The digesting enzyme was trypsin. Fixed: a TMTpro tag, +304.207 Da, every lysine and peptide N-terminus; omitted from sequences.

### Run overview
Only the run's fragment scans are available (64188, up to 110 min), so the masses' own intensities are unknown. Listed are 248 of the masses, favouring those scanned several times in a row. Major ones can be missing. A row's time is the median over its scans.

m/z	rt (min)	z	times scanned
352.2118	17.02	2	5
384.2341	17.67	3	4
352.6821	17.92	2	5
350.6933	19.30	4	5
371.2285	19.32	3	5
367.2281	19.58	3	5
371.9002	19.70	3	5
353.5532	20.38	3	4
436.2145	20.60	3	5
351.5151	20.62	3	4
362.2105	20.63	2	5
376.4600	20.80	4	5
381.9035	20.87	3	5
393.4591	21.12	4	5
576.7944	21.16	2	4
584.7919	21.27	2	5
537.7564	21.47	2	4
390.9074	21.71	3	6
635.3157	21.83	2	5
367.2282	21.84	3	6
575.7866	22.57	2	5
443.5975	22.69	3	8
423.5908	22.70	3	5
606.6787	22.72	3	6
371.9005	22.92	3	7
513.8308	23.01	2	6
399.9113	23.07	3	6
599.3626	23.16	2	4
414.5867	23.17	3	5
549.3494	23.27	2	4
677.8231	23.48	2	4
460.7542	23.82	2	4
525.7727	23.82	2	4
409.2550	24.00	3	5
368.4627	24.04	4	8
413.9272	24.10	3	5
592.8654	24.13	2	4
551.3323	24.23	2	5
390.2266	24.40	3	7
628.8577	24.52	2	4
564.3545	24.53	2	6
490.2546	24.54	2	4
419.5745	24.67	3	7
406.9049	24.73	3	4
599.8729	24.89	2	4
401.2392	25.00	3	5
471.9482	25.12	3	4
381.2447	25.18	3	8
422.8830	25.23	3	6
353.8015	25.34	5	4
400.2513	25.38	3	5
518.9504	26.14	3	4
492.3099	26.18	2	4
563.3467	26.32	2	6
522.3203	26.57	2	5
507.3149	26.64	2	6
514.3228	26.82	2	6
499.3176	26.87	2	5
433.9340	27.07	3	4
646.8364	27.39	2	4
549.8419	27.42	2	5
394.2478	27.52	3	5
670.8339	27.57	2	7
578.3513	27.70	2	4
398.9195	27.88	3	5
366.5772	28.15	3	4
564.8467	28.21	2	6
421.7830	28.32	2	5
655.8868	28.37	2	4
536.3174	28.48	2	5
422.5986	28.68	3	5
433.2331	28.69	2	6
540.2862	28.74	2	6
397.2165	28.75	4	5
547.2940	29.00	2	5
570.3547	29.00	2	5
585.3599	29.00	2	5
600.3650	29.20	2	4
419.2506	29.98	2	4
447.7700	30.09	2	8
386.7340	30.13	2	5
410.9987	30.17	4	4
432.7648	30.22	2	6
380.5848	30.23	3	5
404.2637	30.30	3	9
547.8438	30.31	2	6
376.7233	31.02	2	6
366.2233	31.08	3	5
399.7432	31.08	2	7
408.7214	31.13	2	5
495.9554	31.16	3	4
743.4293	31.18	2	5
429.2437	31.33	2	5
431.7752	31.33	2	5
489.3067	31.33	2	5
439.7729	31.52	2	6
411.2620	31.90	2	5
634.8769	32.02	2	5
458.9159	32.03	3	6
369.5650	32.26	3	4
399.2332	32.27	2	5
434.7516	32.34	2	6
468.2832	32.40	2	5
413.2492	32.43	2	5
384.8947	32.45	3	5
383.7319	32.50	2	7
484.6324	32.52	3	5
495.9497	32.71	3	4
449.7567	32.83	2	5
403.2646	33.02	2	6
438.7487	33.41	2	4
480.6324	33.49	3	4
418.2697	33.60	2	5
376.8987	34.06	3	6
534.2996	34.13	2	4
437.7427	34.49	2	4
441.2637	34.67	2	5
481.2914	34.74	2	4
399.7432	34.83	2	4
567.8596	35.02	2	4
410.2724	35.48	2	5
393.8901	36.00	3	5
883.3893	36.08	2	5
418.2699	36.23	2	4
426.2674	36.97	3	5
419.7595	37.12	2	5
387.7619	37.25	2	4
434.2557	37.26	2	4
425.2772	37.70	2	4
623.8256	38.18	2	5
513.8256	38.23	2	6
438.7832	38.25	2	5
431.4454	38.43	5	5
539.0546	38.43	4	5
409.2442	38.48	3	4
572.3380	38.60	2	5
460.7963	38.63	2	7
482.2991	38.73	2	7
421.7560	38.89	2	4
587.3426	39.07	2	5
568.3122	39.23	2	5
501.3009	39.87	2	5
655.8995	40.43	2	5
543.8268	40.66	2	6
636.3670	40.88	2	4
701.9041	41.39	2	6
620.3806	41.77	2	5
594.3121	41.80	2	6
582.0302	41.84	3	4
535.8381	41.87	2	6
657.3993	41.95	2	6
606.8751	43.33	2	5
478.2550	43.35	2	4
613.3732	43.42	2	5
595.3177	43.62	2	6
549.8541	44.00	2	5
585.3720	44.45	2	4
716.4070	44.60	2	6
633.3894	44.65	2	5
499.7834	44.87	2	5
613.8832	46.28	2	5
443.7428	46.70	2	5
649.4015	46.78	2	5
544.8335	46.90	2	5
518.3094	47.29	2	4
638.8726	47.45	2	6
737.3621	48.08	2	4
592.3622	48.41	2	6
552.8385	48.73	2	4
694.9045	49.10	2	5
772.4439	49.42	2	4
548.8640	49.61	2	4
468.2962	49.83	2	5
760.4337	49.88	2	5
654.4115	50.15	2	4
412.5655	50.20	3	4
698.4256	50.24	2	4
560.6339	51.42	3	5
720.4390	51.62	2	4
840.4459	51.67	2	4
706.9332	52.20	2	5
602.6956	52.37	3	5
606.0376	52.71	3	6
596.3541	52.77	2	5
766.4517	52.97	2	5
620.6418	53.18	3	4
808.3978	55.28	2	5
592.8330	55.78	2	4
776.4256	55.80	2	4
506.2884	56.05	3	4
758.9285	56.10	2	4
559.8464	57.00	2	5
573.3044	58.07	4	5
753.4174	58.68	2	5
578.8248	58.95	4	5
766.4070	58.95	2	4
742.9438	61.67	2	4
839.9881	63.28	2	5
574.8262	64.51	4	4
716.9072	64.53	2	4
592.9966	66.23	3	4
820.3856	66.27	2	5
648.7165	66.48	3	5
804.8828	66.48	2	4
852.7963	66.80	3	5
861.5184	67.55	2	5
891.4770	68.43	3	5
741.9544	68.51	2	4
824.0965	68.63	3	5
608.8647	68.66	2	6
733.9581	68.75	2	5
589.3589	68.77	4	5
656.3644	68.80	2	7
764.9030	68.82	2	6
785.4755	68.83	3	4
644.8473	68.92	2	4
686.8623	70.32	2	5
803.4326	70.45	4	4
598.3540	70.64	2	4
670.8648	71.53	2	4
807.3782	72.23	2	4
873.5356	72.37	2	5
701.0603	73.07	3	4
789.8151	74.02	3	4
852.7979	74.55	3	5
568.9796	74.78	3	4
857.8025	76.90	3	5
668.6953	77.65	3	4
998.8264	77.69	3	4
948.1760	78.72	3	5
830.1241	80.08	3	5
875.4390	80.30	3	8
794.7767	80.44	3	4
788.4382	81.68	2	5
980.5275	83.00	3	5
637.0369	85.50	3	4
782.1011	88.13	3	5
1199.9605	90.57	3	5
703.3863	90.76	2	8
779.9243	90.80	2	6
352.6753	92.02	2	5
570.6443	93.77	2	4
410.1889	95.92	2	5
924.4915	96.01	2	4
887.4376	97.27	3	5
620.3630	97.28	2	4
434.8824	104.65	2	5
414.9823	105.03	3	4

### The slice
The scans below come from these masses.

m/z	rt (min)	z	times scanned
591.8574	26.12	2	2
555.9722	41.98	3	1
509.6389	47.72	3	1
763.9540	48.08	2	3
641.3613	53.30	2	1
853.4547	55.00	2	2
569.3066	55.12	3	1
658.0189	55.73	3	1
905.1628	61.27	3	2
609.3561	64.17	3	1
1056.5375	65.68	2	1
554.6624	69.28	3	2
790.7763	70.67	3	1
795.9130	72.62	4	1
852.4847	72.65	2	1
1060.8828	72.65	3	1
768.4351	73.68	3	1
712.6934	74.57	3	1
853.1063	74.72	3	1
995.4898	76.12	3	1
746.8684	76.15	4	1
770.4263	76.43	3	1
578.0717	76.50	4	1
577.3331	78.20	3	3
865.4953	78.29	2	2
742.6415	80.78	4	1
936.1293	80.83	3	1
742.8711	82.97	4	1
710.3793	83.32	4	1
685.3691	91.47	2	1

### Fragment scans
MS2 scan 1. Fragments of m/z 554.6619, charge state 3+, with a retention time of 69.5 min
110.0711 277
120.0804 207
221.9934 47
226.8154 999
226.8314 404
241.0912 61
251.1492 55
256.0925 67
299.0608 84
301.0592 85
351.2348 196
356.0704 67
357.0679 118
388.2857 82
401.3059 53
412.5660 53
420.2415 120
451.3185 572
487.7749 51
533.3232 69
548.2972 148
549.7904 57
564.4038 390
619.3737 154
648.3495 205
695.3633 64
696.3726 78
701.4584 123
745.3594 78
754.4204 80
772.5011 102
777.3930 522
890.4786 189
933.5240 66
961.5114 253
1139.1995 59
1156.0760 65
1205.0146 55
Matched peaks:
| m/z | ion |
|---|---|
| 451.3185 | y1 |
| 564.4038 | y2 |
| 701.4584 | y3 |
| 351.2348 | y3^2 |
| 772.5011 | y4 |
| 420.2415 | b1 |
| 533.3232 | b2 |
| 648.3495 | b3 |
| 777.3930 | b4 |
| 890.4786 | b5 |
| 961.5114 | b6 |
| 549.7904 | b7^2 |
| 933.5240 | a6 |
| 251.1492 | int(HL) |
| 110.0711 | H immonium |
Sequences that fit: {"DLDEIAHLK": "99%"}

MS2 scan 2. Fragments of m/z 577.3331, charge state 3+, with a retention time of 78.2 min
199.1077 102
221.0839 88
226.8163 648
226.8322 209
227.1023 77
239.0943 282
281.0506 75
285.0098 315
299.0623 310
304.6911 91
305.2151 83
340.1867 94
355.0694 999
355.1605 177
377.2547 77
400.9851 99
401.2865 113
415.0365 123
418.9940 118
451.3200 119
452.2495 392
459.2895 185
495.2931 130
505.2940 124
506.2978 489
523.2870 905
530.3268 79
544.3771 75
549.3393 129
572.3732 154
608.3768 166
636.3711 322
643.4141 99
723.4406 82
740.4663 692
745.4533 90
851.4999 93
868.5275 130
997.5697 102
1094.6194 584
Matched peaks:
| m/z | ion |
|---|---|
| 401.2865 | y3 |
| 530.3268 | y4 |
| 643.4141 | y5 |
| 740.4663 | y6 |
| 868.5275 | y7 |
| 997.5697 | y8 |
| 1094.6194 | y9 |
| 452.2495 | b1 |
| 523.2870 | b2 |
| 636.3711 | b3 |
| 723.4406 | y6-17 |
| 851.4999 | y7-17 |
| 459.2895 | b2-64 |
| 572.3732 | b3-64 |
| 495.2931 | a2 |
| 608.3768 | a3 |
| 199.1077 | int(PE-28) |
| 227.1023 | int(PE) |
| 340.1867 | int(IPE) |
| 355.1605 | int(PEQ) |
| 305.2151 | cleaved tag |
Sequences that fit: {"M(ox)AIPEQPLEILR": "99%"}

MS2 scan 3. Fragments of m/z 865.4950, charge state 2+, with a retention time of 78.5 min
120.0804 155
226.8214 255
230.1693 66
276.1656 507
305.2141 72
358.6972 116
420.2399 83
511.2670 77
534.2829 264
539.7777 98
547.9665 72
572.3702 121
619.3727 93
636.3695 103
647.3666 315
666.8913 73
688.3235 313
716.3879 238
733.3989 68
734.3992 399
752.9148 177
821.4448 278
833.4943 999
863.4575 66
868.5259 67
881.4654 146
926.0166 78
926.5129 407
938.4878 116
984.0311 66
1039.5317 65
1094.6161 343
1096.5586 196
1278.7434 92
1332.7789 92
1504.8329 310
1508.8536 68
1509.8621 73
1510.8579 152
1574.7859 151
The same neutral mass as scan 2, in a different charge state and at about the same time. Shared peaks include scan 2's b3, y7 and y9.
Matched peaks:
| m/z | ion |
|---|---|
| 868.5259 | y7 |
| 1094.6161 | y9 |
| 1278.7434 | y11 |
| 636.3695 | b3 |
| 572.3702 | b3-64 |
| 833.4943 | precursor-64^2 |
| 305.2141 | cleaved tag |
Sequences that fit: {"M(ox)AIPEQPLEILR": "90%"}
Another precursor seems to contribute: DNISFGTGVTVVDPLHGDIVKPAEDTR, 4+, precursor 865.97. Ions: y2 276.1656, b2 534.2829, b3 647.3666, y6 688.3235, b4 734.3992, b5 881.4654, b6 938.4878, b7 1039.5317, b8 1096.5586, y9 1332.7789, y11 1504.8329

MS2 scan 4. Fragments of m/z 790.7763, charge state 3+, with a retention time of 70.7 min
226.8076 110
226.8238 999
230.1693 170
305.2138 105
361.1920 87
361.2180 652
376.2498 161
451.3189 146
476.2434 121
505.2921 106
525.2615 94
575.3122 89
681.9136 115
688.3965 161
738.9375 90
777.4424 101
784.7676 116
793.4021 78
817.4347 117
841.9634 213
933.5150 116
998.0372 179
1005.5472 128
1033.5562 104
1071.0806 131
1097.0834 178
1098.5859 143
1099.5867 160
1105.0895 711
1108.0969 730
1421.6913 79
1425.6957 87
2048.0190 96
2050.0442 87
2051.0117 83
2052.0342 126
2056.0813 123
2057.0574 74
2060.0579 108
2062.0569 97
Matched peaks:
| m/z | ion |
|---|---|
| 361.2180 | y3 |
| 476.2434 | y4 |
| 575.3122 | y5 |
| 688.3965 | y6 |
| 817.4347 | y7 |
| 681.9136 | y9^2 |
| 738.9375 | y10^2 |
| 933.5150 | y14^2 |
| 998.0372 | y15^2 |
| 376.2498 | b1 |
| 505.2921 | b2 |
| 793.4021 | b5 |
| 777.4424 | b9^2 |
| 841.9634 | b10^2 |
| 1005.5472 | b13^2 |
| 1098.5859 | b15^2 |
| 784.7676 | precursor-18^3 |
| 305.2138 | cleaved tag |
Sequences that fit: {"AESSNTNLKEIVDSVR": "99%"}

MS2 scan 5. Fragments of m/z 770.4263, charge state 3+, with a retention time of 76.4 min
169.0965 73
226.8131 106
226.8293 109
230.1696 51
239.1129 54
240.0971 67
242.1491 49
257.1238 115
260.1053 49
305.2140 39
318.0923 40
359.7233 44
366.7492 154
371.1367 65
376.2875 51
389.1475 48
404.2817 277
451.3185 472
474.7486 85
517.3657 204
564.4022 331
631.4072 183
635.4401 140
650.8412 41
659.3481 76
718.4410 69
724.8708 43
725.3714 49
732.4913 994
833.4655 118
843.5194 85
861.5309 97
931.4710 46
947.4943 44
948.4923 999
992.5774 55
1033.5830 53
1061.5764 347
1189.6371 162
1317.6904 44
Matched peaks:
| m/z | ion |
|---|---|
| 451.3185 | y1 |
| 564.4022 | y2 |
| 635.4401 | y3 |
| 732.4913 | y4 |
| 366.7492 | y4^2 |
| 861.5309 | y5 |
| 992.5774 | y6 |
| 404.2817 | b1 |
| 517.3657 | b2 |
| 631.4072 | b3 |
| 718.4410 | b4 |
| 833.4655 | b5 |
| 948.4923 | b6 |
| 1061.5764 | b7 |
| 1189.6371 | b8 |
| 1317.6904 | b9 |
| 843.5194 | y5-18 |
| 931.4710 | b6-17 |
| 376.2875 | a1 |
| 1033.5830 | a7 |
| 169.0965 | int(PA) |
| 242.1491 | int(IQ) |
| 257.1238 | int(QQ) |
| 260.1053 | int(QM) |
| 318.0923 | int(SDD) |
| 371.1367 | int(QME-18) |
| 389.1475 | int(QME) |
| 305.2140 | cleaved tag |
Sequences that fit: {"VLNSDDIQQMEPALK": "99%"}

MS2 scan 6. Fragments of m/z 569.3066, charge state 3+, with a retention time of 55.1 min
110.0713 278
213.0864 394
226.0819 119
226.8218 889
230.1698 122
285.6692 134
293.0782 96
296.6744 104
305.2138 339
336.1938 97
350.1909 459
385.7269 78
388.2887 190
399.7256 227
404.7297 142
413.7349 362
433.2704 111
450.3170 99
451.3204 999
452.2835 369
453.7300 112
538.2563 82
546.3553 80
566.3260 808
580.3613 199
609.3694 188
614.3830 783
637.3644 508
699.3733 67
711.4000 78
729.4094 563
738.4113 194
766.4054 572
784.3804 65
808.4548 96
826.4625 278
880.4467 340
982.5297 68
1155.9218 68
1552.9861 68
Matched peaks:
| m/z | ion |
|---|---|
| 451.3204 | y1 |
| 614.3830 | y2 |
| 729.4094 | y3 |
| 826.4625 | y4 |
| 413.7349 | y4^2 |
| 452.2835 | b1 |
| 566.3260 | b2 |
| 637.3644 | b3 |
| 766.4054 | b4 |
| 880.4467 | b5 |
| 711.4000 | y3-18 |
| 808.4548 | y4-18 |
| 404.7297 | y4-18^2 |
| 609.3694 | a3 |
| 738.4113 | a4 |
| 213.0864 | int(PD) |
| 305.2138 | cleaved tag |
Sequences that fit: {"FNAENPDYK": "99%"}

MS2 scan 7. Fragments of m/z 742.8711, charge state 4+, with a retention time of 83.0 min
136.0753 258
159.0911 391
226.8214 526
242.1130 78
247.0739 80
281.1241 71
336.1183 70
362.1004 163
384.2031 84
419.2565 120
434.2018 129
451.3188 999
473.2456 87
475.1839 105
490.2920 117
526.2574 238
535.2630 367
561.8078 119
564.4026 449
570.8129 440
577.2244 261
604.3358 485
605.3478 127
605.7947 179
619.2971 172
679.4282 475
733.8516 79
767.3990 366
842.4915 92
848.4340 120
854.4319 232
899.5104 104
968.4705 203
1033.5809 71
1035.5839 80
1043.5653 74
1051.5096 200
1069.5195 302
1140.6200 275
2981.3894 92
Matched peaks:
| m/z | ion |
|---|---|
| 451.3188 | y1 |
| 564.4026 | y2 |
| 679.4282 | y3 |
| 842.4915 | y4 |
| 899.5104 | y5 |
| 1043.5653 | y7 |
| 1140.6200 | y8 |
| 570.8129 | y8^2 |
| 419.2565 | b1 |
| 490.2920 | b2 |
| 604.3358 | b3 |
| 767.3990 | b4 |
| 854.4319 | b5 |
| 968.4705 | b6 |
| 1069.5195 | b7 |
| 561.8078 | y8-18^2 |
| 848.4340 | y13-18^2 |
| 1051.5096 | b7-18 |
| 242.1130 | int(PGS) |
| 247.0739 | int(DM) |
| 336.1183 | int(GYD) |
| 362.1004 | int(DMD) |
| 475.1839 | int(IDMD) |
| 577.2244 | int(PGSGYD) |
| 136.0753 | Y immonium |
| 159.0911 | W immonium |
Sequences that fit: {"NANYSNTWIDMDVPGSGYDLK": "99%"}

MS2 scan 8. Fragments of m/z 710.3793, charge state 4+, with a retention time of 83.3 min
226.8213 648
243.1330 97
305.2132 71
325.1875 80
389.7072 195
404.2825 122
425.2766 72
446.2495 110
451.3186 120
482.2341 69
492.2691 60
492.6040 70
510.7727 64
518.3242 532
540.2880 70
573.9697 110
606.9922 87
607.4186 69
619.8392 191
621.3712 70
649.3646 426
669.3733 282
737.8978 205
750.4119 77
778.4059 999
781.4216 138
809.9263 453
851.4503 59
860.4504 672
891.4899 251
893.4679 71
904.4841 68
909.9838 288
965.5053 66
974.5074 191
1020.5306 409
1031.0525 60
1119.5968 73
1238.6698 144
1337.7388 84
Matched peaks:
| m/z | ion |
|---|---|
| 607.4186 | y2 |
| 425.2766 | y4^2 |
| 1238.6698 | y7 |
| 619.8392 | y7^2 |
| 1337.7388 | y8 |
| 669.3733 | y8^2 |
| 737.8978 | y9^2 |
| 492.2691 | y9^3 |
| 781.4216 | y10^2 |
| 809.9263 | y11^2 |
| 540.2880 | y11^3 |
| 860.4504 | y12^2 |
| 573.9697 | y12^3 |
| 909.9838 | y13^2 |
| 606.9922 | y13^3 |
| 974.5074 | y14^2 |
| 1031.0525 | y15^2 |
| 404.2825 | b1 |
| 518.3242 | b2 |
| 649.3646 | b3 |
| 778.4059 | b4 |
| 891.4899 | b5 |
| 1020.5306 | b6 |
| 1119.5968 | b7 |
| 851.4503 | y12-18^2 |
| 965.5053 | y14-18^2 |
| 621.3712 | a3 |
| 750.4119 | a4 |
| 243.1330 | int(EL) |
| 305.2132 | cleaved tag |
| 492.6040 | y9^3+i |
Sequences that fit: {"VNMELEVTGSHVMEELEKR": "99%"}

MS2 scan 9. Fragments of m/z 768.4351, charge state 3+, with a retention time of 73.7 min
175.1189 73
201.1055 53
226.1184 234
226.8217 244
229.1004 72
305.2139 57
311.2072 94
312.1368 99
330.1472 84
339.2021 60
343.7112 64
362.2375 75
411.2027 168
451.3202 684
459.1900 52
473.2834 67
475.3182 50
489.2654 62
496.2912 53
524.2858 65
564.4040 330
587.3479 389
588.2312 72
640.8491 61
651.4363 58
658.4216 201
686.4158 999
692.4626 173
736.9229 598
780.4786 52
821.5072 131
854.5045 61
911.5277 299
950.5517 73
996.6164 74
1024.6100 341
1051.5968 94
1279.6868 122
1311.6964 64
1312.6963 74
Matched peaks:
| m/z | ion |
|---|---|
| 451.3202 | y1 |
| 564.4040 | y2 |
| 692.4626 | y3 |
| 821.5072 | y4 |
| 950.5517 | y5 |
| 1051.5968 | y6 |
| 1279.6868 | y8 |
| 362.2375 | b1 |
| 587.3479 | b3 |
| 686.4158 | b4 |
| 854.5045 | b6 |
| 911.5277 | b7 |
| 1024.6100 | b8 |
| 658.4216 | a4 |
| 996.6164 | a8 |
| 201.1055 | int(PM-28) |
| 226.1184 | int(PQ) |
| 229.1004 | int(PM) |
| 312.1368 | int(PMT-18) |
| 330.1472 | int(PMT) |
| 339.2021 | int(PAGL) |
| 459.1900 | int(PMTE) |
| 588.2312 | int(PMTEE) |
| 305.2139 | cleaved tag |
Sequences that fit: {"GPQVPAGLPMTEEQLK": "99%"}

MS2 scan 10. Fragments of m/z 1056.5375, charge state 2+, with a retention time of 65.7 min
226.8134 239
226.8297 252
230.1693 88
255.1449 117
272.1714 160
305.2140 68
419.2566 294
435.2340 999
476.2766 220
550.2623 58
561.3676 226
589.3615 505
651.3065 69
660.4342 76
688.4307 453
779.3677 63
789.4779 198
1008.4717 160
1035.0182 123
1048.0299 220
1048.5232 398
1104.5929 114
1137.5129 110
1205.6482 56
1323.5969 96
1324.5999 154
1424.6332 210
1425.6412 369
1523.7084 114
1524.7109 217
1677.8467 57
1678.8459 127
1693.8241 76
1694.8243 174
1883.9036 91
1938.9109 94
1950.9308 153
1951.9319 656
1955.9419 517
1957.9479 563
Matched peaks:
| m/z | ion |
|---|---|
| 272.1714 | y2 |
| 435.2340 | y3 |
| 550.2623 | y4 |
| 651.3065 | y5 |
| 779.3677 | y6 |
| 1008.4717 | y8 |
| 1137.5129 | y9 |
| 1323.5969 | y10 |
| 1424.6332 | y11 |
| 1523.7084 | y12 |
| 1693.8241 | y14 |
| 419.2566 | b1 |
| 476.2766 | b2 |
| 589.3615 | b3 |
| 688.4307 | b4 |
| 789.4779 | b5 |
| 1104.5929 | b7 |
| 1205.6482 | b8 |
| 1677.8467 | b12 |
| 255.1449 | y2-17 |
| 561.3676 | a3 |
| 660.4342 | a4 |
| 1048.0299 | precursor-17^2 |
| 305.2140 | cleaved tag |
| 1048.5232 | precursor-17^2+i |
| 1324.5999 | y10+i |
Sequences that fit: {"NGLVTWETQQTDYPR": "99%"}

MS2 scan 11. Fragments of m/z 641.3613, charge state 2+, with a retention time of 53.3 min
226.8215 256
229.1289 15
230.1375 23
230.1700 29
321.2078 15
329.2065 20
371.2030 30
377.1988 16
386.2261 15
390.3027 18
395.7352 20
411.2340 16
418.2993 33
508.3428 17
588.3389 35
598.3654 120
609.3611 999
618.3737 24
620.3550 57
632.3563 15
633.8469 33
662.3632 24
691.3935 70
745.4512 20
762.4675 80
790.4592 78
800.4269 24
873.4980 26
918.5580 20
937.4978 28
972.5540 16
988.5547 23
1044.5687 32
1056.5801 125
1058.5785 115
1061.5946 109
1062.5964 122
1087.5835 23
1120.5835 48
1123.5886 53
Matched peaks:
| m/z | ion |
|---|---|
| 662.3632 | y6 |
| 418.2993 | b1 |
| 620.3550 | b3 |
| 691.3935 | b4 |
| 790.4592 | b5 |
| 937.4978 | b6 |
| 229.1289 | y2-17 |
| 598.3654 | y6-64 |
| 800.4269 | y8-64 |
| 873.4980 | b6-64 |
| 390.3027 | a1 |
| 762.4675 | a5 |
| 609.3611 | precursor-64^2 |
| 632.3563 | precursor-18^2 |
Sequences that fit: {"LSDAVM(ox)VAR": "90%"}

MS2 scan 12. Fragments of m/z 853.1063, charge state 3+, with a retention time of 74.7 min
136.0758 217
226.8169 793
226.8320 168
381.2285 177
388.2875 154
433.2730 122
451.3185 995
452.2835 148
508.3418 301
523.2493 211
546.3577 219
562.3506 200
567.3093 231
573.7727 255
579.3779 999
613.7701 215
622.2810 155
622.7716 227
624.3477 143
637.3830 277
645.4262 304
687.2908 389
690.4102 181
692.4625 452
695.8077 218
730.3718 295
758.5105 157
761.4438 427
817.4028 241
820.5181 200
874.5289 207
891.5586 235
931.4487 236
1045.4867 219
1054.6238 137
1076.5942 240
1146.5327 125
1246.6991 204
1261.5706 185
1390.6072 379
Matched peaks:
| m/z | ion |
|---|---|
| 451.3185 | y1 |
| 579.3779 | y2 |
| 692.4625 | y3 |
| 820.5181 | y4 |
| 891.5586 | y5 |
| 1054.6238 | y6 |
| 452.2835 | b1 |
| 567.3093 | b2 |
| 730.3718 | b3 |
| 817.4028 | b4 |
| 931.4487 | b5 |
| 1045.4867 | b6 |
| 1146.5327 | b7 |
| 1261.5706 | b8 |
| 1390.6072 | b9 |
| 562.3506 | y2-17 |
| 874.5289 | y5-17 |
| 136.0758 | Y immonium |
Sequences that fit: {"FDYSNNTDELYAQIQK": "99%"}

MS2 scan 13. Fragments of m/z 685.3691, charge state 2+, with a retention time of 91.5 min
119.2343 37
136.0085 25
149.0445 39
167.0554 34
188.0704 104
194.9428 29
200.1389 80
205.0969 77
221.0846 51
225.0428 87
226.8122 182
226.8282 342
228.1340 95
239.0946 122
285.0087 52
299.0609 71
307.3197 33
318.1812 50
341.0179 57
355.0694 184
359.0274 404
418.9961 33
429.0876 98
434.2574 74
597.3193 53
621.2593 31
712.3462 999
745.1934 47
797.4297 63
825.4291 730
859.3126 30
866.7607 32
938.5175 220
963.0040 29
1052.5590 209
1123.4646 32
Matched peaks:
| m/z | ion |
|---|---|
| 205.0969 | y1 |
| 318.1812 | y2 |
| 434.2574 | b1 |
| 597.3193 | b2 |
| 712.3462 | b3 |
| 825.4291 | b4 |
| 938.5175 | b5 |
| 1052.5590 | b6 |
| 200.1389 | int(IN-28) |
| 228.1340 | int(IN) |
Sequences that fit: {"EYDIINIW": "99%"}

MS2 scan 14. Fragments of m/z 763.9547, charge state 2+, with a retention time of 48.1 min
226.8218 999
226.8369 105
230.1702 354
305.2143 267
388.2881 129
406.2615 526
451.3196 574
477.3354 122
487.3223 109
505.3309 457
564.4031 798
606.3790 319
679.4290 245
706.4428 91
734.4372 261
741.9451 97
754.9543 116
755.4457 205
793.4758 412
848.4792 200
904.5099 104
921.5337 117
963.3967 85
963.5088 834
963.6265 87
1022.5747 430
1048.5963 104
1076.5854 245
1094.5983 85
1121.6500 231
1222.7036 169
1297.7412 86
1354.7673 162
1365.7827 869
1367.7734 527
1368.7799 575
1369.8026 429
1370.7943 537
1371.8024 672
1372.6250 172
Matched peaks:
| m/z | ion |
|---|---|
| 451.3196 | y1 |
| 564.4031 | y2 |
| 679.4290 | y3 |
| 793.4758 | y4 |
| 921.5337 | y5 |
| 1022.5747 | y6 |
| 1121.6500 | y7 |
| 406.2615 | b1 |
| 505.3309 | b2 |
| 606.3790 | b3 |
| 734.4372 | b4 |
| 848.4792 | b5 |
| 963.5088 | b6 |
| 1076.5854 | b7 |
| 904.5099 | y5-17 |
| 487.3223 | b2-18 |
| 477.3354 | a2 |
| 706.4428 | a4 |
| 1048.5963 | a7 |
| 754.9543 | precursor-18^2 |
| 755.4457 | precursor-17^2 |
| 305.2143 | cleaved tag |
Sequences that fit: {"TVTQNDLK": "99%"}

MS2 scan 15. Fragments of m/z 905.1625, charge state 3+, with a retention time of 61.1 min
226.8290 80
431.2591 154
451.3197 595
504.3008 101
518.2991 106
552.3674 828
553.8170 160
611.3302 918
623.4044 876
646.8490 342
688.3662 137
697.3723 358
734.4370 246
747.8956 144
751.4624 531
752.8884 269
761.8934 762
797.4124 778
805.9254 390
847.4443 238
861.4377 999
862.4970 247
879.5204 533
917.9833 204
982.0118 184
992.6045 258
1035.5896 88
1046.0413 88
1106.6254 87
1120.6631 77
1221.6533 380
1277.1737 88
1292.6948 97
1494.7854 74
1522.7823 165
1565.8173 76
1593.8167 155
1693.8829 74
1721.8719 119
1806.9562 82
Matched peaks:
| m/z | ion |
|---|---|
| 451.3197 | y1 |
| 552.3674 | y2 |
| 623.4044 | y3 |
| 751.4624 | y4 |
| 879.5204 | y5 |
| 992.6045 | y6 |
| 1120.6631 | y7 |
| 1035.5896 | b6 |
| 518.2991 | b6^2 |
| 1106.6254 | b7 |
| 553.8170 | b7^2 |
| 1221.6533 | b8 |
| 611.3302 | b8^2 |
| 1292.6948 | b9 |
| 646.8490 | b9^2 |
| 697.3723 | b10^2 |
| 1522.7823 | b11 |
| 761.8934 | b11^2 |
| 1593.8167 | b12 |
| 797.4124 | b12^2 |
| 1721.8719 | b13 |
| 861.4377 | b13^2 |
| 917.9833 | b14^2 |
| 982.0118 | b15^2 |
| 1046.0413 | b16^2 |
| 734.4370 | y4-17 |
| 862.4970 | y5-17 |
| 431.2591 | y5-18^2 |
| 688.3662 | b10-18^2 |
| 752.8884 | b11-18^2 |
| 1494.7854 | a11 |
| 1565.8173 | a12 |
| 1693.8829 | a13 |
Sequences that fit: {"RYTPNVADATEAQIQQATK": "99%"}

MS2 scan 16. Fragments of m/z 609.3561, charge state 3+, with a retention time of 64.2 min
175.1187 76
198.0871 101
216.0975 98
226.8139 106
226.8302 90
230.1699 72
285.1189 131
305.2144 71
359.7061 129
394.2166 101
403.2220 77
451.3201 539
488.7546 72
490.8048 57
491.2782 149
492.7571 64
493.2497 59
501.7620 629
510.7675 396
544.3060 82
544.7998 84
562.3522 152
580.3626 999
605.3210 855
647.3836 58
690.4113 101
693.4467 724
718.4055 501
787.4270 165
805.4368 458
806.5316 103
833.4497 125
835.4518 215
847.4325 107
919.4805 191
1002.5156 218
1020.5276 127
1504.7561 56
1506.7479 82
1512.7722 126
Matched peaks:
| m/z | ion |
|---|---|
| 451.3201 | y1 |
| 580.3626 | y2 |
| 693.4467 | y3 |
| 806.5316 | y4 |
| 491.2782 | b2 |
| 605.3210 | b3 |
| 718.4055 | b4 |
| 805.4368 | b5 |
| 919.4805 | b6 |
| 1020.5276 | b7 |
| 562.3522 | y2-18 |
| 787.4270 | b5-18 |
| 1002.5156 | b7-18 |
| 690.4113 | a4 |
| 198.0871 | int(NT-18) |
| 216.0975 | int(NT) |
| 305.2144 | cleaved tag |
Sequences that fit: {"GENLSNTLIEK": "99%"}

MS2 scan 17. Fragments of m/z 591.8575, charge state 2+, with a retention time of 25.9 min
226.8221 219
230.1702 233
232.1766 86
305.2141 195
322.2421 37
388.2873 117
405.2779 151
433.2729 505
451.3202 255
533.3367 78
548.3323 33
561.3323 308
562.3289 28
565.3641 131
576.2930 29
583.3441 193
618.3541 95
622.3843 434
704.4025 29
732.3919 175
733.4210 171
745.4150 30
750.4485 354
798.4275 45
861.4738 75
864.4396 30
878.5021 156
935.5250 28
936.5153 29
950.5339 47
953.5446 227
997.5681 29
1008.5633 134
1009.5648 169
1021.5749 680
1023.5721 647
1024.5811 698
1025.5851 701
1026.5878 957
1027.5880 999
Matched peaks: no ion series assigned
Sequences that fit: no confident match

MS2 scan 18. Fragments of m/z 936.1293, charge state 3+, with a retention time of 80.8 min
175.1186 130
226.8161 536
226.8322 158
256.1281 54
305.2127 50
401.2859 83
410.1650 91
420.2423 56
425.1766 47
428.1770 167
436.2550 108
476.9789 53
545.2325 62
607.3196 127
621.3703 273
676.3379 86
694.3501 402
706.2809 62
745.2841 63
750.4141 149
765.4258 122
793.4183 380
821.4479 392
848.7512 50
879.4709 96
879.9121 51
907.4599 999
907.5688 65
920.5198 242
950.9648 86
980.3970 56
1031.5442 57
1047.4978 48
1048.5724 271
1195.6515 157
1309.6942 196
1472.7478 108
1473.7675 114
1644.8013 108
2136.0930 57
Matched peaks:
| m/z | ion |
|---|---|
| 175.1186 | y1 |
| 401.2859 | y3 |
| 621.3703 | y5 |
| 750.4141 | y6 |
| 821.4479 | y7 |
| 920.5198 | y8 |
| 1048.5724 | y9 |
| 1195.6515 | y10 |
| 1309.6942 | y11 |
| 1472.7478 | y12 |
| 1644.8013 | y14 |
| 436.2550 | b1 |
| 607.3196 | b4 |
| 694.3501 | b5 |
| 793.4183 | b6 |
| 907.4599 | b7 |
| 1031.5442 | y9-17 |
| 676.3379 | b5-18 |
| 765.4258 | a6 |
| 879.4709 | a7 |
| 256.1281 | int(PGT) |
| 428.1770 | int(PGTGD) |
| 305.2127 | cleaved tag |
Sequences that fit: {"MGGGSVNPGTGDYNFQVAEGYIIR": "98%"}

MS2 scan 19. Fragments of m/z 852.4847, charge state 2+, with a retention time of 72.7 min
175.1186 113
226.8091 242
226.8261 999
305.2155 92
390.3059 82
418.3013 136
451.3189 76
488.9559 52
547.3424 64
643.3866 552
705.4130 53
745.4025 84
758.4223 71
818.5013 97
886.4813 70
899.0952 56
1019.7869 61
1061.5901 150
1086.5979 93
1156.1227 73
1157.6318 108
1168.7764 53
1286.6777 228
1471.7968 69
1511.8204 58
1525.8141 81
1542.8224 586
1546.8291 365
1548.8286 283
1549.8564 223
Matched peaks:
| m/z | ion |
|---|---|
| 175.1186 | y1 |
| 643.3866 | y6 |
| 758.4223 | y7 |
| 886.4813 | y8 |
| 1086.5979 | y10 |
| 1157.6318 | y11 |
| 1286.6777 | y12 |
| 418.3013 | b1 |
| 547.3424 | b2 |
| 705.4130 | b4 |
| 818.5013 | b5 |
| 1061.5901 | b7 |
| 390.3059 | a1 |
| 305.2155 | cleaved tag |
Sequences that fit: {"IEASLQDVGAQIR": "99%"}

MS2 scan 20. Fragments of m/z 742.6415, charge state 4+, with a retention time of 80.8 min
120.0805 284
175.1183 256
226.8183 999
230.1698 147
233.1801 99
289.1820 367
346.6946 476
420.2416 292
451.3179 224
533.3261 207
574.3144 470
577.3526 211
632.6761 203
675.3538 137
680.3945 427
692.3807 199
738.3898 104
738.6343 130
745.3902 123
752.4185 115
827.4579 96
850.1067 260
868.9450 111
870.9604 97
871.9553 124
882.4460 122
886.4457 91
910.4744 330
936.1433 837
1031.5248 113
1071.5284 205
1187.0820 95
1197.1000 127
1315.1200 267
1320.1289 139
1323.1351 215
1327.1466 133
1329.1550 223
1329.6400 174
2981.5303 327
Matched peaks:
| m/z | ion |
|---|---|
| 175.1183 | y1 |
| 577.3526 | y4 |
| 289.1820 | y4^2 |
| 692.3807 | y5 |
| 346.6946 | y5^2 |
| 574.3144 | y9^2 |
| 632.6761 | y13^3 |
| 420.2416 | b1 |
| 533.3261 | b2 |
| 680.3945 | b3 |
| 827.4579 | b4 |
| 1071.5284 | b6 |
| 752.4185 | b7^2 |
| 910.4744 | b10^2 |
| 675.3538 | y5-17 |
| 1031.5248 | y8-17 |
| 1187.0820 | b15-17^2 |
| 120.0805 | F immonium |
Sequences that fit: {"DLFFEDKSNDVIQDDVFRR as its M+1 isotope": "90%"}

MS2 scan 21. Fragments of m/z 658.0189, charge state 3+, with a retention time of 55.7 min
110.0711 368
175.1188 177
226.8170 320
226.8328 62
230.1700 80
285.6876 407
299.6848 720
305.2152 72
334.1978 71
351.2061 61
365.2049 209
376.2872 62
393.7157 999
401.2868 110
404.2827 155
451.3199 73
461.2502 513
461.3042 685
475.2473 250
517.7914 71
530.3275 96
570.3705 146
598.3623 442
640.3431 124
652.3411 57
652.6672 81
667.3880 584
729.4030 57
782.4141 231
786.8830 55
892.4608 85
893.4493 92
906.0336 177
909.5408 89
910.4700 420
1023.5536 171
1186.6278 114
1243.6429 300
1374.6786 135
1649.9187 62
Matched peaks:
| m/z | ion |
|---|---|
| 175.1188 | y1 |
| 401.2868 | y3 |
| 530.3275 | y4 |
| 667.3880 | y5 |
| 334.1978 | y5^2 |
| 782.4141 | y6 |
| 910.4700 | y7 |
| 1023.5536 | y8 |
| 1186.6278 | y9 |
| 1243.6429 | y10 |
| 1374.6786 | y11 |
| 404.2827 | b1 |
| 461.3042 | b2 |
| 598.3623 | b3 |
| 299.6848 | b3^2 |
| 729.4030 | b4 |
| 365.2049 | b4^2 |
| 393.7157 | b5^2 |
| 475.2473 | b6^2 |
| 892.4608 | y7-18 |
| 893.4493 | y7-17 |
| 376.2872 | a1 |
| 570.3705 | a3 |
| 652.3411 | precursor-17^3 |
| 110.0711 | H immonium |
| 305.2152 | cleaved tag |
Sequences that fit: {"VGHMGYIQDHELIR": "99%"}

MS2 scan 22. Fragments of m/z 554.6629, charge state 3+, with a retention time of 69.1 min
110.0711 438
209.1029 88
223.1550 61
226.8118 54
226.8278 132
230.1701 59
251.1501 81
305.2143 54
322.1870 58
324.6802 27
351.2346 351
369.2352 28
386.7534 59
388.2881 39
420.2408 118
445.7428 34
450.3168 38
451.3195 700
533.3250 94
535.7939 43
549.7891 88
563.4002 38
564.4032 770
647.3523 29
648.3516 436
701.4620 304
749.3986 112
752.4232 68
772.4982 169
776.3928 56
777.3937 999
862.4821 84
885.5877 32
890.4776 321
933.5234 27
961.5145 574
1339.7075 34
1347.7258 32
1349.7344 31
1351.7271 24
The same precursor as scan 1 and at about the same time. Shared peaks include scan 1's b5, b6, b7^2, y1, y2, y3, y3^2 and y4.
Matched peaks:
| m/z | ion |
|---|---|
| 451.3195 | y1 |
| 564.4032 | y2 |
| 701.4620 | y3 |
| 351.2346 | y3^2 |
| 772.4982 | y4 |
| 386.7534 | y4^2 |
| 885.5877 | y5 |
| 420.2408 | b1 |
| 533.3250 | b2 |
| 648.3516 | b3 |
| 777.3937 | b4 |
| 890.4776 | b5 |
| 961.5145 | b6 |
| 549.7891 | b7^2 |
| 749.3986 | a4 |
| 862.4821 | a5 |
| 933.5234 | a6 |
| 209.1029 | int(AH) |
| 223.1550 | int(HL-28) |
| 251.1501 | int(HL) |
| 322.1870 | int(IAH) |
| 110.0711 | H immonium |
| 305.2143 | cleaved tag |
Sequences that fit: {"DLDEIAHLK": "99%"}

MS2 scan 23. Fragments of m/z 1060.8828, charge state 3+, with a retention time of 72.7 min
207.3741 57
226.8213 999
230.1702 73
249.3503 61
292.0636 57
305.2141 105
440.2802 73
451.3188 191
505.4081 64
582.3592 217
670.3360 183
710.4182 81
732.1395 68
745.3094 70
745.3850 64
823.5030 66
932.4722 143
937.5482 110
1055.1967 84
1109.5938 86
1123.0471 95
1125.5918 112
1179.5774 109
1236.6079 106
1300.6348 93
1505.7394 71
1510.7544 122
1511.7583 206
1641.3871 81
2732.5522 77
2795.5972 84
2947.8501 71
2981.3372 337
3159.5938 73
Matched peaks:
| m/z | ion |
|---|---|
| 451.3188 | y1 |
| 582.3592 | y2 |
| 710.4182 | y3 |
| 823.5030 | y4 |
| 937.5482 | y5 |
| 1109.5938 | y7 |
| 670.3360 | b3 |
| 932.4722 | b5 |
| 1179.5774 | b15^2 |
| 440.2802 | a1 |
| 1055.1967 | precursor-17^3 |
| 305.2141 | cleaved tag |
Sequences that fit: {"YSDYVTNSKEEFGDNLQMK": "90%"}

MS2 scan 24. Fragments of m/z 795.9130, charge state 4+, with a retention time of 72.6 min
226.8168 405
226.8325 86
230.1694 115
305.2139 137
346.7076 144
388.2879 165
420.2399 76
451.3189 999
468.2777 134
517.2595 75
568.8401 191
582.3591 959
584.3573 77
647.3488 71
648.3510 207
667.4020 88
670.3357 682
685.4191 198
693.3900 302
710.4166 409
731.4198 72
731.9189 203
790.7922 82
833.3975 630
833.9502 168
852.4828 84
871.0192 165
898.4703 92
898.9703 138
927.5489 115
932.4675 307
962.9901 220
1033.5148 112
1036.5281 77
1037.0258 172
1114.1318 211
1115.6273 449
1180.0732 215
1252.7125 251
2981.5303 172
The same neutral mass as scan 23, in a different charge state and at about the same time. Recurring here: scan 23's b3, b5, y1, y2 and y3.
Matched peaks:
| m/z | ion |
|---|---|
| 451.3189 | y1 |
| 582.3591 | y2 |
| 710.4166 | y3 |
| 468.2777 | b1 |
| 670.3357 | b3 |
| 833.3975 | b4 |
| 932.4675 | b5 |
| 1033.5148 | b6 |
| 833.9502 | b9^2 |
| 898.4703 | b10^2 |
| 962.9901 | b11^2 |
| 1036.5281 | b12^2 |
| 693.3900 | y3-17 |
| 305.2139 | cleaved tag |
| 898.9703 | b10^2+i |
| 1037.0258 | b12^2+i |
Sequences that fit: {"YSDYVTNSKEEFGDNLQMK": "99%"}

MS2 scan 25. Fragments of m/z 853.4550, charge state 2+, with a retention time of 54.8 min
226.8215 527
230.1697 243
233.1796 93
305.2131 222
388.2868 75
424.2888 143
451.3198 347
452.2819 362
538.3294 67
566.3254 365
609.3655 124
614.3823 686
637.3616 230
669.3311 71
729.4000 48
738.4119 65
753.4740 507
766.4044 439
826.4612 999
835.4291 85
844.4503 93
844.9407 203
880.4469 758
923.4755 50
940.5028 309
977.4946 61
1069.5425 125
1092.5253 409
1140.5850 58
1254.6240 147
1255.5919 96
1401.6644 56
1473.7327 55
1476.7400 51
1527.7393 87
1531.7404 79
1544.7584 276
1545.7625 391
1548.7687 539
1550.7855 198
The same neutral mass as scan 6, at another charge and at about the same time. Recurring here: scan 6's b1, b2, b3, b4, b5, y1, y2 and y4.
Matched peaks:
| m/z | ion |
|---|---|
| 451.3198 | y1 |
| 614.3823 | y2 |
| 826.4612 | y4 |
| 940.5028 | y5 |
| 1069.5425 | y6 |
| 1140.5850 | y7 |
| 1254.6240 | y8 |
| 452.2819 | b1 |
| 566.3254 | b2 |
| 637.3616 | b3 |
| 766.4044 | b4 |
| 880.4469 | b5 |
| 977.4946 | b6 |
| 1092.5253 | b7 |
| 1255.5919 | b8 |
| 923.4755 | y5-17 |
| 424.2888 | a1 |
| 538.3294 | a2 |
| 609.3655 | a3 |
| 738.4119 | a4 |
| 844.4503 | precursor-18^2 |
| 844.9407 | precursor-17^2 |
| 305.2131 | cleaved tag |
Sequences that fit: {"FNAENPDYK": "99%"}

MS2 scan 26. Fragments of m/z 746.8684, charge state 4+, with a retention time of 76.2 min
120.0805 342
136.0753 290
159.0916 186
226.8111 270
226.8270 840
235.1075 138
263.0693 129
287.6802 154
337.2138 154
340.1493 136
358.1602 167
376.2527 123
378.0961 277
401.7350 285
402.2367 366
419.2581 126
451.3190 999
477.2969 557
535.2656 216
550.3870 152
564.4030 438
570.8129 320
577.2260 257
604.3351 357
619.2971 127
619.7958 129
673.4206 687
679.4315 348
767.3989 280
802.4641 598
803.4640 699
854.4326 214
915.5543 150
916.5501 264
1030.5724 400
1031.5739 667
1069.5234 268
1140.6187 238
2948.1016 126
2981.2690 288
Compared with scan 7, this peptide measures about 15.99 Da heavier. The peaks in common include that scan's b4, b5, b7, y1, y2, y3, y8 and y8^2.
Matched peaks:
| m/z | ion |
|---|---|
| 451.3190 | y1 |
| 564.4030 | y2 |
| 679.4315 | y3 |
| 1140.6187 | y8 |
| 570.8129 | y8^2 |
| 419.2581 | b1 |
| 604.3351 | b3 |
| 767.3989 | b4 |
| 854.4326 | b5 |
| 1069.5234 | b7 |
| 378.0961 | int(DM(ox)D) |
| 577.2260 | int(PGSGYD) |
| 136.0753 | Y immonium |
| 159.0916 | W immonium |
Sequences that fit: {"NANYSNTWIDM(ox)DVPGSGYDLK": "90%"}

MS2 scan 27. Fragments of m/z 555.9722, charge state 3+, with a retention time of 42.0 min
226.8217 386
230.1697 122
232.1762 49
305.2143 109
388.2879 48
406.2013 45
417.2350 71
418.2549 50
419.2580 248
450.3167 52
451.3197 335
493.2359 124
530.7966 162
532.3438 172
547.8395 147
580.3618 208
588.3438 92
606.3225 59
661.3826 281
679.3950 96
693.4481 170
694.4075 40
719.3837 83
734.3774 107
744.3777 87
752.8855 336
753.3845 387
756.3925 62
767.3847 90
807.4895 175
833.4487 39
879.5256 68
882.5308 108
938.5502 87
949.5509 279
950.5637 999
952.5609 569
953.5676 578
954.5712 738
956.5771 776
Matched peaks:
| m/z | ion |
|---|---|
| 406.2013 | y4 |
| 493.2359 | y5 |
| 606.3225 | y6 |
| 734.3774 | y7 |
| 833.4487 | b5 |
| 417.2350 | b5^2 |
| 530.7966 | b7^2 |
| 588.3438 | b3-17 |
| 719.3837 | b4-17 |
| 305.2143 | cleaved tag |
Sequences that fit: {"RSGMPVQISSGSR": "90%"}

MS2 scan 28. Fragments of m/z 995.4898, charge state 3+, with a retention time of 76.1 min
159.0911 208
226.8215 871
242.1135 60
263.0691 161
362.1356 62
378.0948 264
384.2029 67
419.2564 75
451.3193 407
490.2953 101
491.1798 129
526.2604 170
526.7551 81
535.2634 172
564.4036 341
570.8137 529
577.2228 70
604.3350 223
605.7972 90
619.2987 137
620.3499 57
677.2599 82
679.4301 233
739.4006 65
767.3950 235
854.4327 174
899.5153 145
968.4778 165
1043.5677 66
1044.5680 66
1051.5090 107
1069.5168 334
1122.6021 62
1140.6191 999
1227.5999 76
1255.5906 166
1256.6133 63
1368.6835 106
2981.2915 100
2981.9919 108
Same neutral mass as scan 26, at another charge and at about the same time. Shared peaks include scan 26's b4, b5, b7, y1, y2, y3, y8 and y8^2.
Matched peaks:
| m/z | ion |
|---|---|
| 451.3193 | y1 |
| 564.4036 | y2 |
| 679.4301 | y3 |
| 899.5153 | y5 |
| 1043.5677 | y7 |
| 1140.6191 | y8 |
| 570.8137 | y8^2 |
| 620.3499 | y9^2 |
| 419.2564 | b1 |
| 490.2953 | b2 |
| 604.3350 | b3 |
| 767.3950 | b4 |
| 854.4327 | b5 |
| 968.4778 | b6 |
| 1069.5168 | b7 |
| 1255.5906 | b8 |
| 1368.6835 | b9 |
| 1122.6021 | y8-18 |
| 1051.5090 | b7-18 |
| 739.4006 | a4 |
| 1227.5999 | a8 |
| 242.1135 | int(PGS) |
| 263.0691 | int(DM(ox)) |
| 362.1356 | int(M(ox)DV) |
| 378.0948 | int(DM(ox)D) |
| 491.1798 | int(IDM(ox)D) |
| 577.2228 | int(PGSGYD) |
| 159.0911 | W immonium |
| 1044.5680 | y7+i |
Sequences that fit: {"NANYSNTWIDM(ox)DVPGSGYDLK": "99%"}

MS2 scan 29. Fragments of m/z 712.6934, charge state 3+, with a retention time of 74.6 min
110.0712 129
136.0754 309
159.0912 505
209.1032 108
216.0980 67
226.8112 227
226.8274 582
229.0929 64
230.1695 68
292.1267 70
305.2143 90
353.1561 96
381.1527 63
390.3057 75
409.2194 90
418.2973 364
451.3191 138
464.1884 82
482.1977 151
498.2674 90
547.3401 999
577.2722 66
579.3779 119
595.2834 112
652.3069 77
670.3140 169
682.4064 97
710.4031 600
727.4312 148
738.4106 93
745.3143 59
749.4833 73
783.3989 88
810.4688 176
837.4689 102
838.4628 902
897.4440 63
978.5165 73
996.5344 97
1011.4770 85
Matched peaks:
| m/z | ion |
|---|---|
| 498.2674 | y5 |
| 670.3140 | y7 |
| 783.3989 | y8 |
| 897.4440 | y9 |
| 1011.4770 | y10 |
| 418.2973 | b1 |
| 547.3401 | b2 |
| 710.4031 | b3 |
| 838.4628 | b4 |
| 409.2194 | y4-18 |
| 595.2834 | y6-18 |
| 652.3069 | y7-18 |
| 390.3057 | a1 |
| 682.4064 | a3 |
| 810.4688 | a4 |
| 209.1032 | int(AH) |
| 216.0980 | int(TN) |
| 229.0929 | int(NN) |
| 292.1267 | int(YQ) |
| 381.1527 | int(GDAH) |
| 110.0712 | H immonium |
| 136.0754 | Y immonium |
| 159.0912 | W immonium |
| 305.2143 | cleaved tag |
Sequences that fit: {"LEYQWTNNIGDAHTIG": "99%"}

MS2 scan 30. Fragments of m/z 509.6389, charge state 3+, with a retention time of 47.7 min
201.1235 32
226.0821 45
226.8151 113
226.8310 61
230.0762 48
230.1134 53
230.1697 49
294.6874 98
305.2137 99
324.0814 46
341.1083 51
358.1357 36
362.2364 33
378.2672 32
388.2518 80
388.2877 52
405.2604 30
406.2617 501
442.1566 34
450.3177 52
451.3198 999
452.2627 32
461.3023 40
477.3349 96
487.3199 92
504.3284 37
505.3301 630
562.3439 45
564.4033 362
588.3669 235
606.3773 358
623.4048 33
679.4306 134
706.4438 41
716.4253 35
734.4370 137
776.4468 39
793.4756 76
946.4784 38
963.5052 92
The same neutral mass as scan 14, in a different charge state and at about the same time. Recurring here: scan 14's b2, b3, b4, b6, y1, y2, y3 and y4.
Matched peaks:
| m/z | ion |
|---|---|
| 451.3198 | y1 |
| 564.4033 | y2 |
| 679.4306 | y3 |
| 793.4756 | y4 |
| 406.2617 | b1 |
| 505.3301 | b2 |
| 606.3773 | b3 |
| 734.4370 | b4 |
| 963.5052 | b6 |
| 776.4468 | y4-17 |
| 452.2627 | y5-18^2 |
| 487.3199 | b2-18 |
| 588.3669 | b3-18 |
| 716.4253 | b4-18 |
| 946.4784 | b6-17 |
| 378.2672 | a1 |
| 477.3349 | a2 |
| 706.4438 | a4 |
| 201.1235 | int(VT) |
| 230.0762 | int(ND) |
| 230.1134 | int(TQ) |
| 358.1357 | int(QND) |
| 305.2137 | cleaved tag |
Sequences that fit: {"TVTQNDLK": "99%"}

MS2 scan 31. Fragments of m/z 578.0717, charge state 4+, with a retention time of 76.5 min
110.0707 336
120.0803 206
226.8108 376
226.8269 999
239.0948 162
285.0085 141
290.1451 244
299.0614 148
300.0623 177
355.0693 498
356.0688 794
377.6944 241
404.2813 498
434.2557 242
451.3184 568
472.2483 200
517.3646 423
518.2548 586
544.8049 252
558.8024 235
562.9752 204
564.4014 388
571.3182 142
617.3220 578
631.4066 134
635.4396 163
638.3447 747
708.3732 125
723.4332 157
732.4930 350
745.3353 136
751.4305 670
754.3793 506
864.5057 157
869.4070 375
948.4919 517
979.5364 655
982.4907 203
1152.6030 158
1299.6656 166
Same neutral mass as scan 5, at another charge and at about the same time. Shared peaks include scan 5's b1, b2, b3, b6, y1, y2, y3 and y4.
Matched peaks:
| m/z | ion |
|---|---|
| 451.3184 | y1 |
| 564.4014 | y2 |
| 635.4396 | y3 |
| 732.4930 | y4 |
| 404.2813 | b1 |
| 517.3646 | b2 |
| 631.4066 | b3 |
| 948.4919 | b6 |
Sequences that fit: {"VLNSDDIQQMEPALK": "99%"}

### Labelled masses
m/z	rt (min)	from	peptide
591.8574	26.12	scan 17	no label
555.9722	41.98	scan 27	RSGMPVQISSGSR
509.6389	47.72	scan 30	TVTQNDLK
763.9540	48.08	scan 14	TVTQNDLK
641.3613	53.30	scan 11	LSDAVM(ox)VAR
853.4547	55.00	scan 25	FNAENPDYK
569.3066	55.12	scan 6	FNAENPDYK
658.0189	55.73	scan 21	VGHMGYIQDHELIR
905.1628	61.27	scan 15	RYTPNVADATEAQIQQATK
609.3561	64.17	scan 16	GENLSNTLIEK
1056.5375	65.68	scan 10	NGLVTWETQQTDYPR
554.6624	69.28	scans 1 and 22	DLDEIAHLK
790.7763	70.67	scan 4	AESSNTNLKEIVDSVR
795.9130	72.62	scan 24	YSDYVTNSKEEFGDNLQMK
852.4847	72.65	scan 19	IEASLQDVGAQIR
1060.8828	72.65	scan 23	YSDYVTNSKEEFGDNLQMK
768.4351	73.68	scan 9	GPQVPAGLPMTEEQLK
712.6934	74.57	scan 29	LEYQWTNNIGDAHTIG
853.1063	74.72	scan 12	FDYSNNTDELYAQIQK
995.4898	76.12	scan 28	NANYSNTWIDM(ox)DVPGSGYDLK
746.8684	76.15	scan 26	NANYSNTWIDM(ox)DVPGSGYDLK
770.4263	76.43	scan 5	VLNSDDIQQMEPALK
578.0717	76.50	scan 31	VLNSDDIQQMEPALK
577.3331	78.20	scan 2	M(ox)AIPEQPLEILR
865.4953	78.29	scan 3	M(ox)AIPEQPLEILR
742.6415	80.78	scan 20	DLFFEDKSNDVIQDDVFRR as its M+1 isotope
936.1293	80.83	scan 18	MGGGSVNPGTGDYNFQVAEGYIIR
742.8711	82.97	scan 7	NANYSNTWIDMDVPGSGYDLK
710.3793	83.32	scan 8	VNMELEVTGSHVMEELEKR
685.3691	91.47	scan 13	EYDIINIW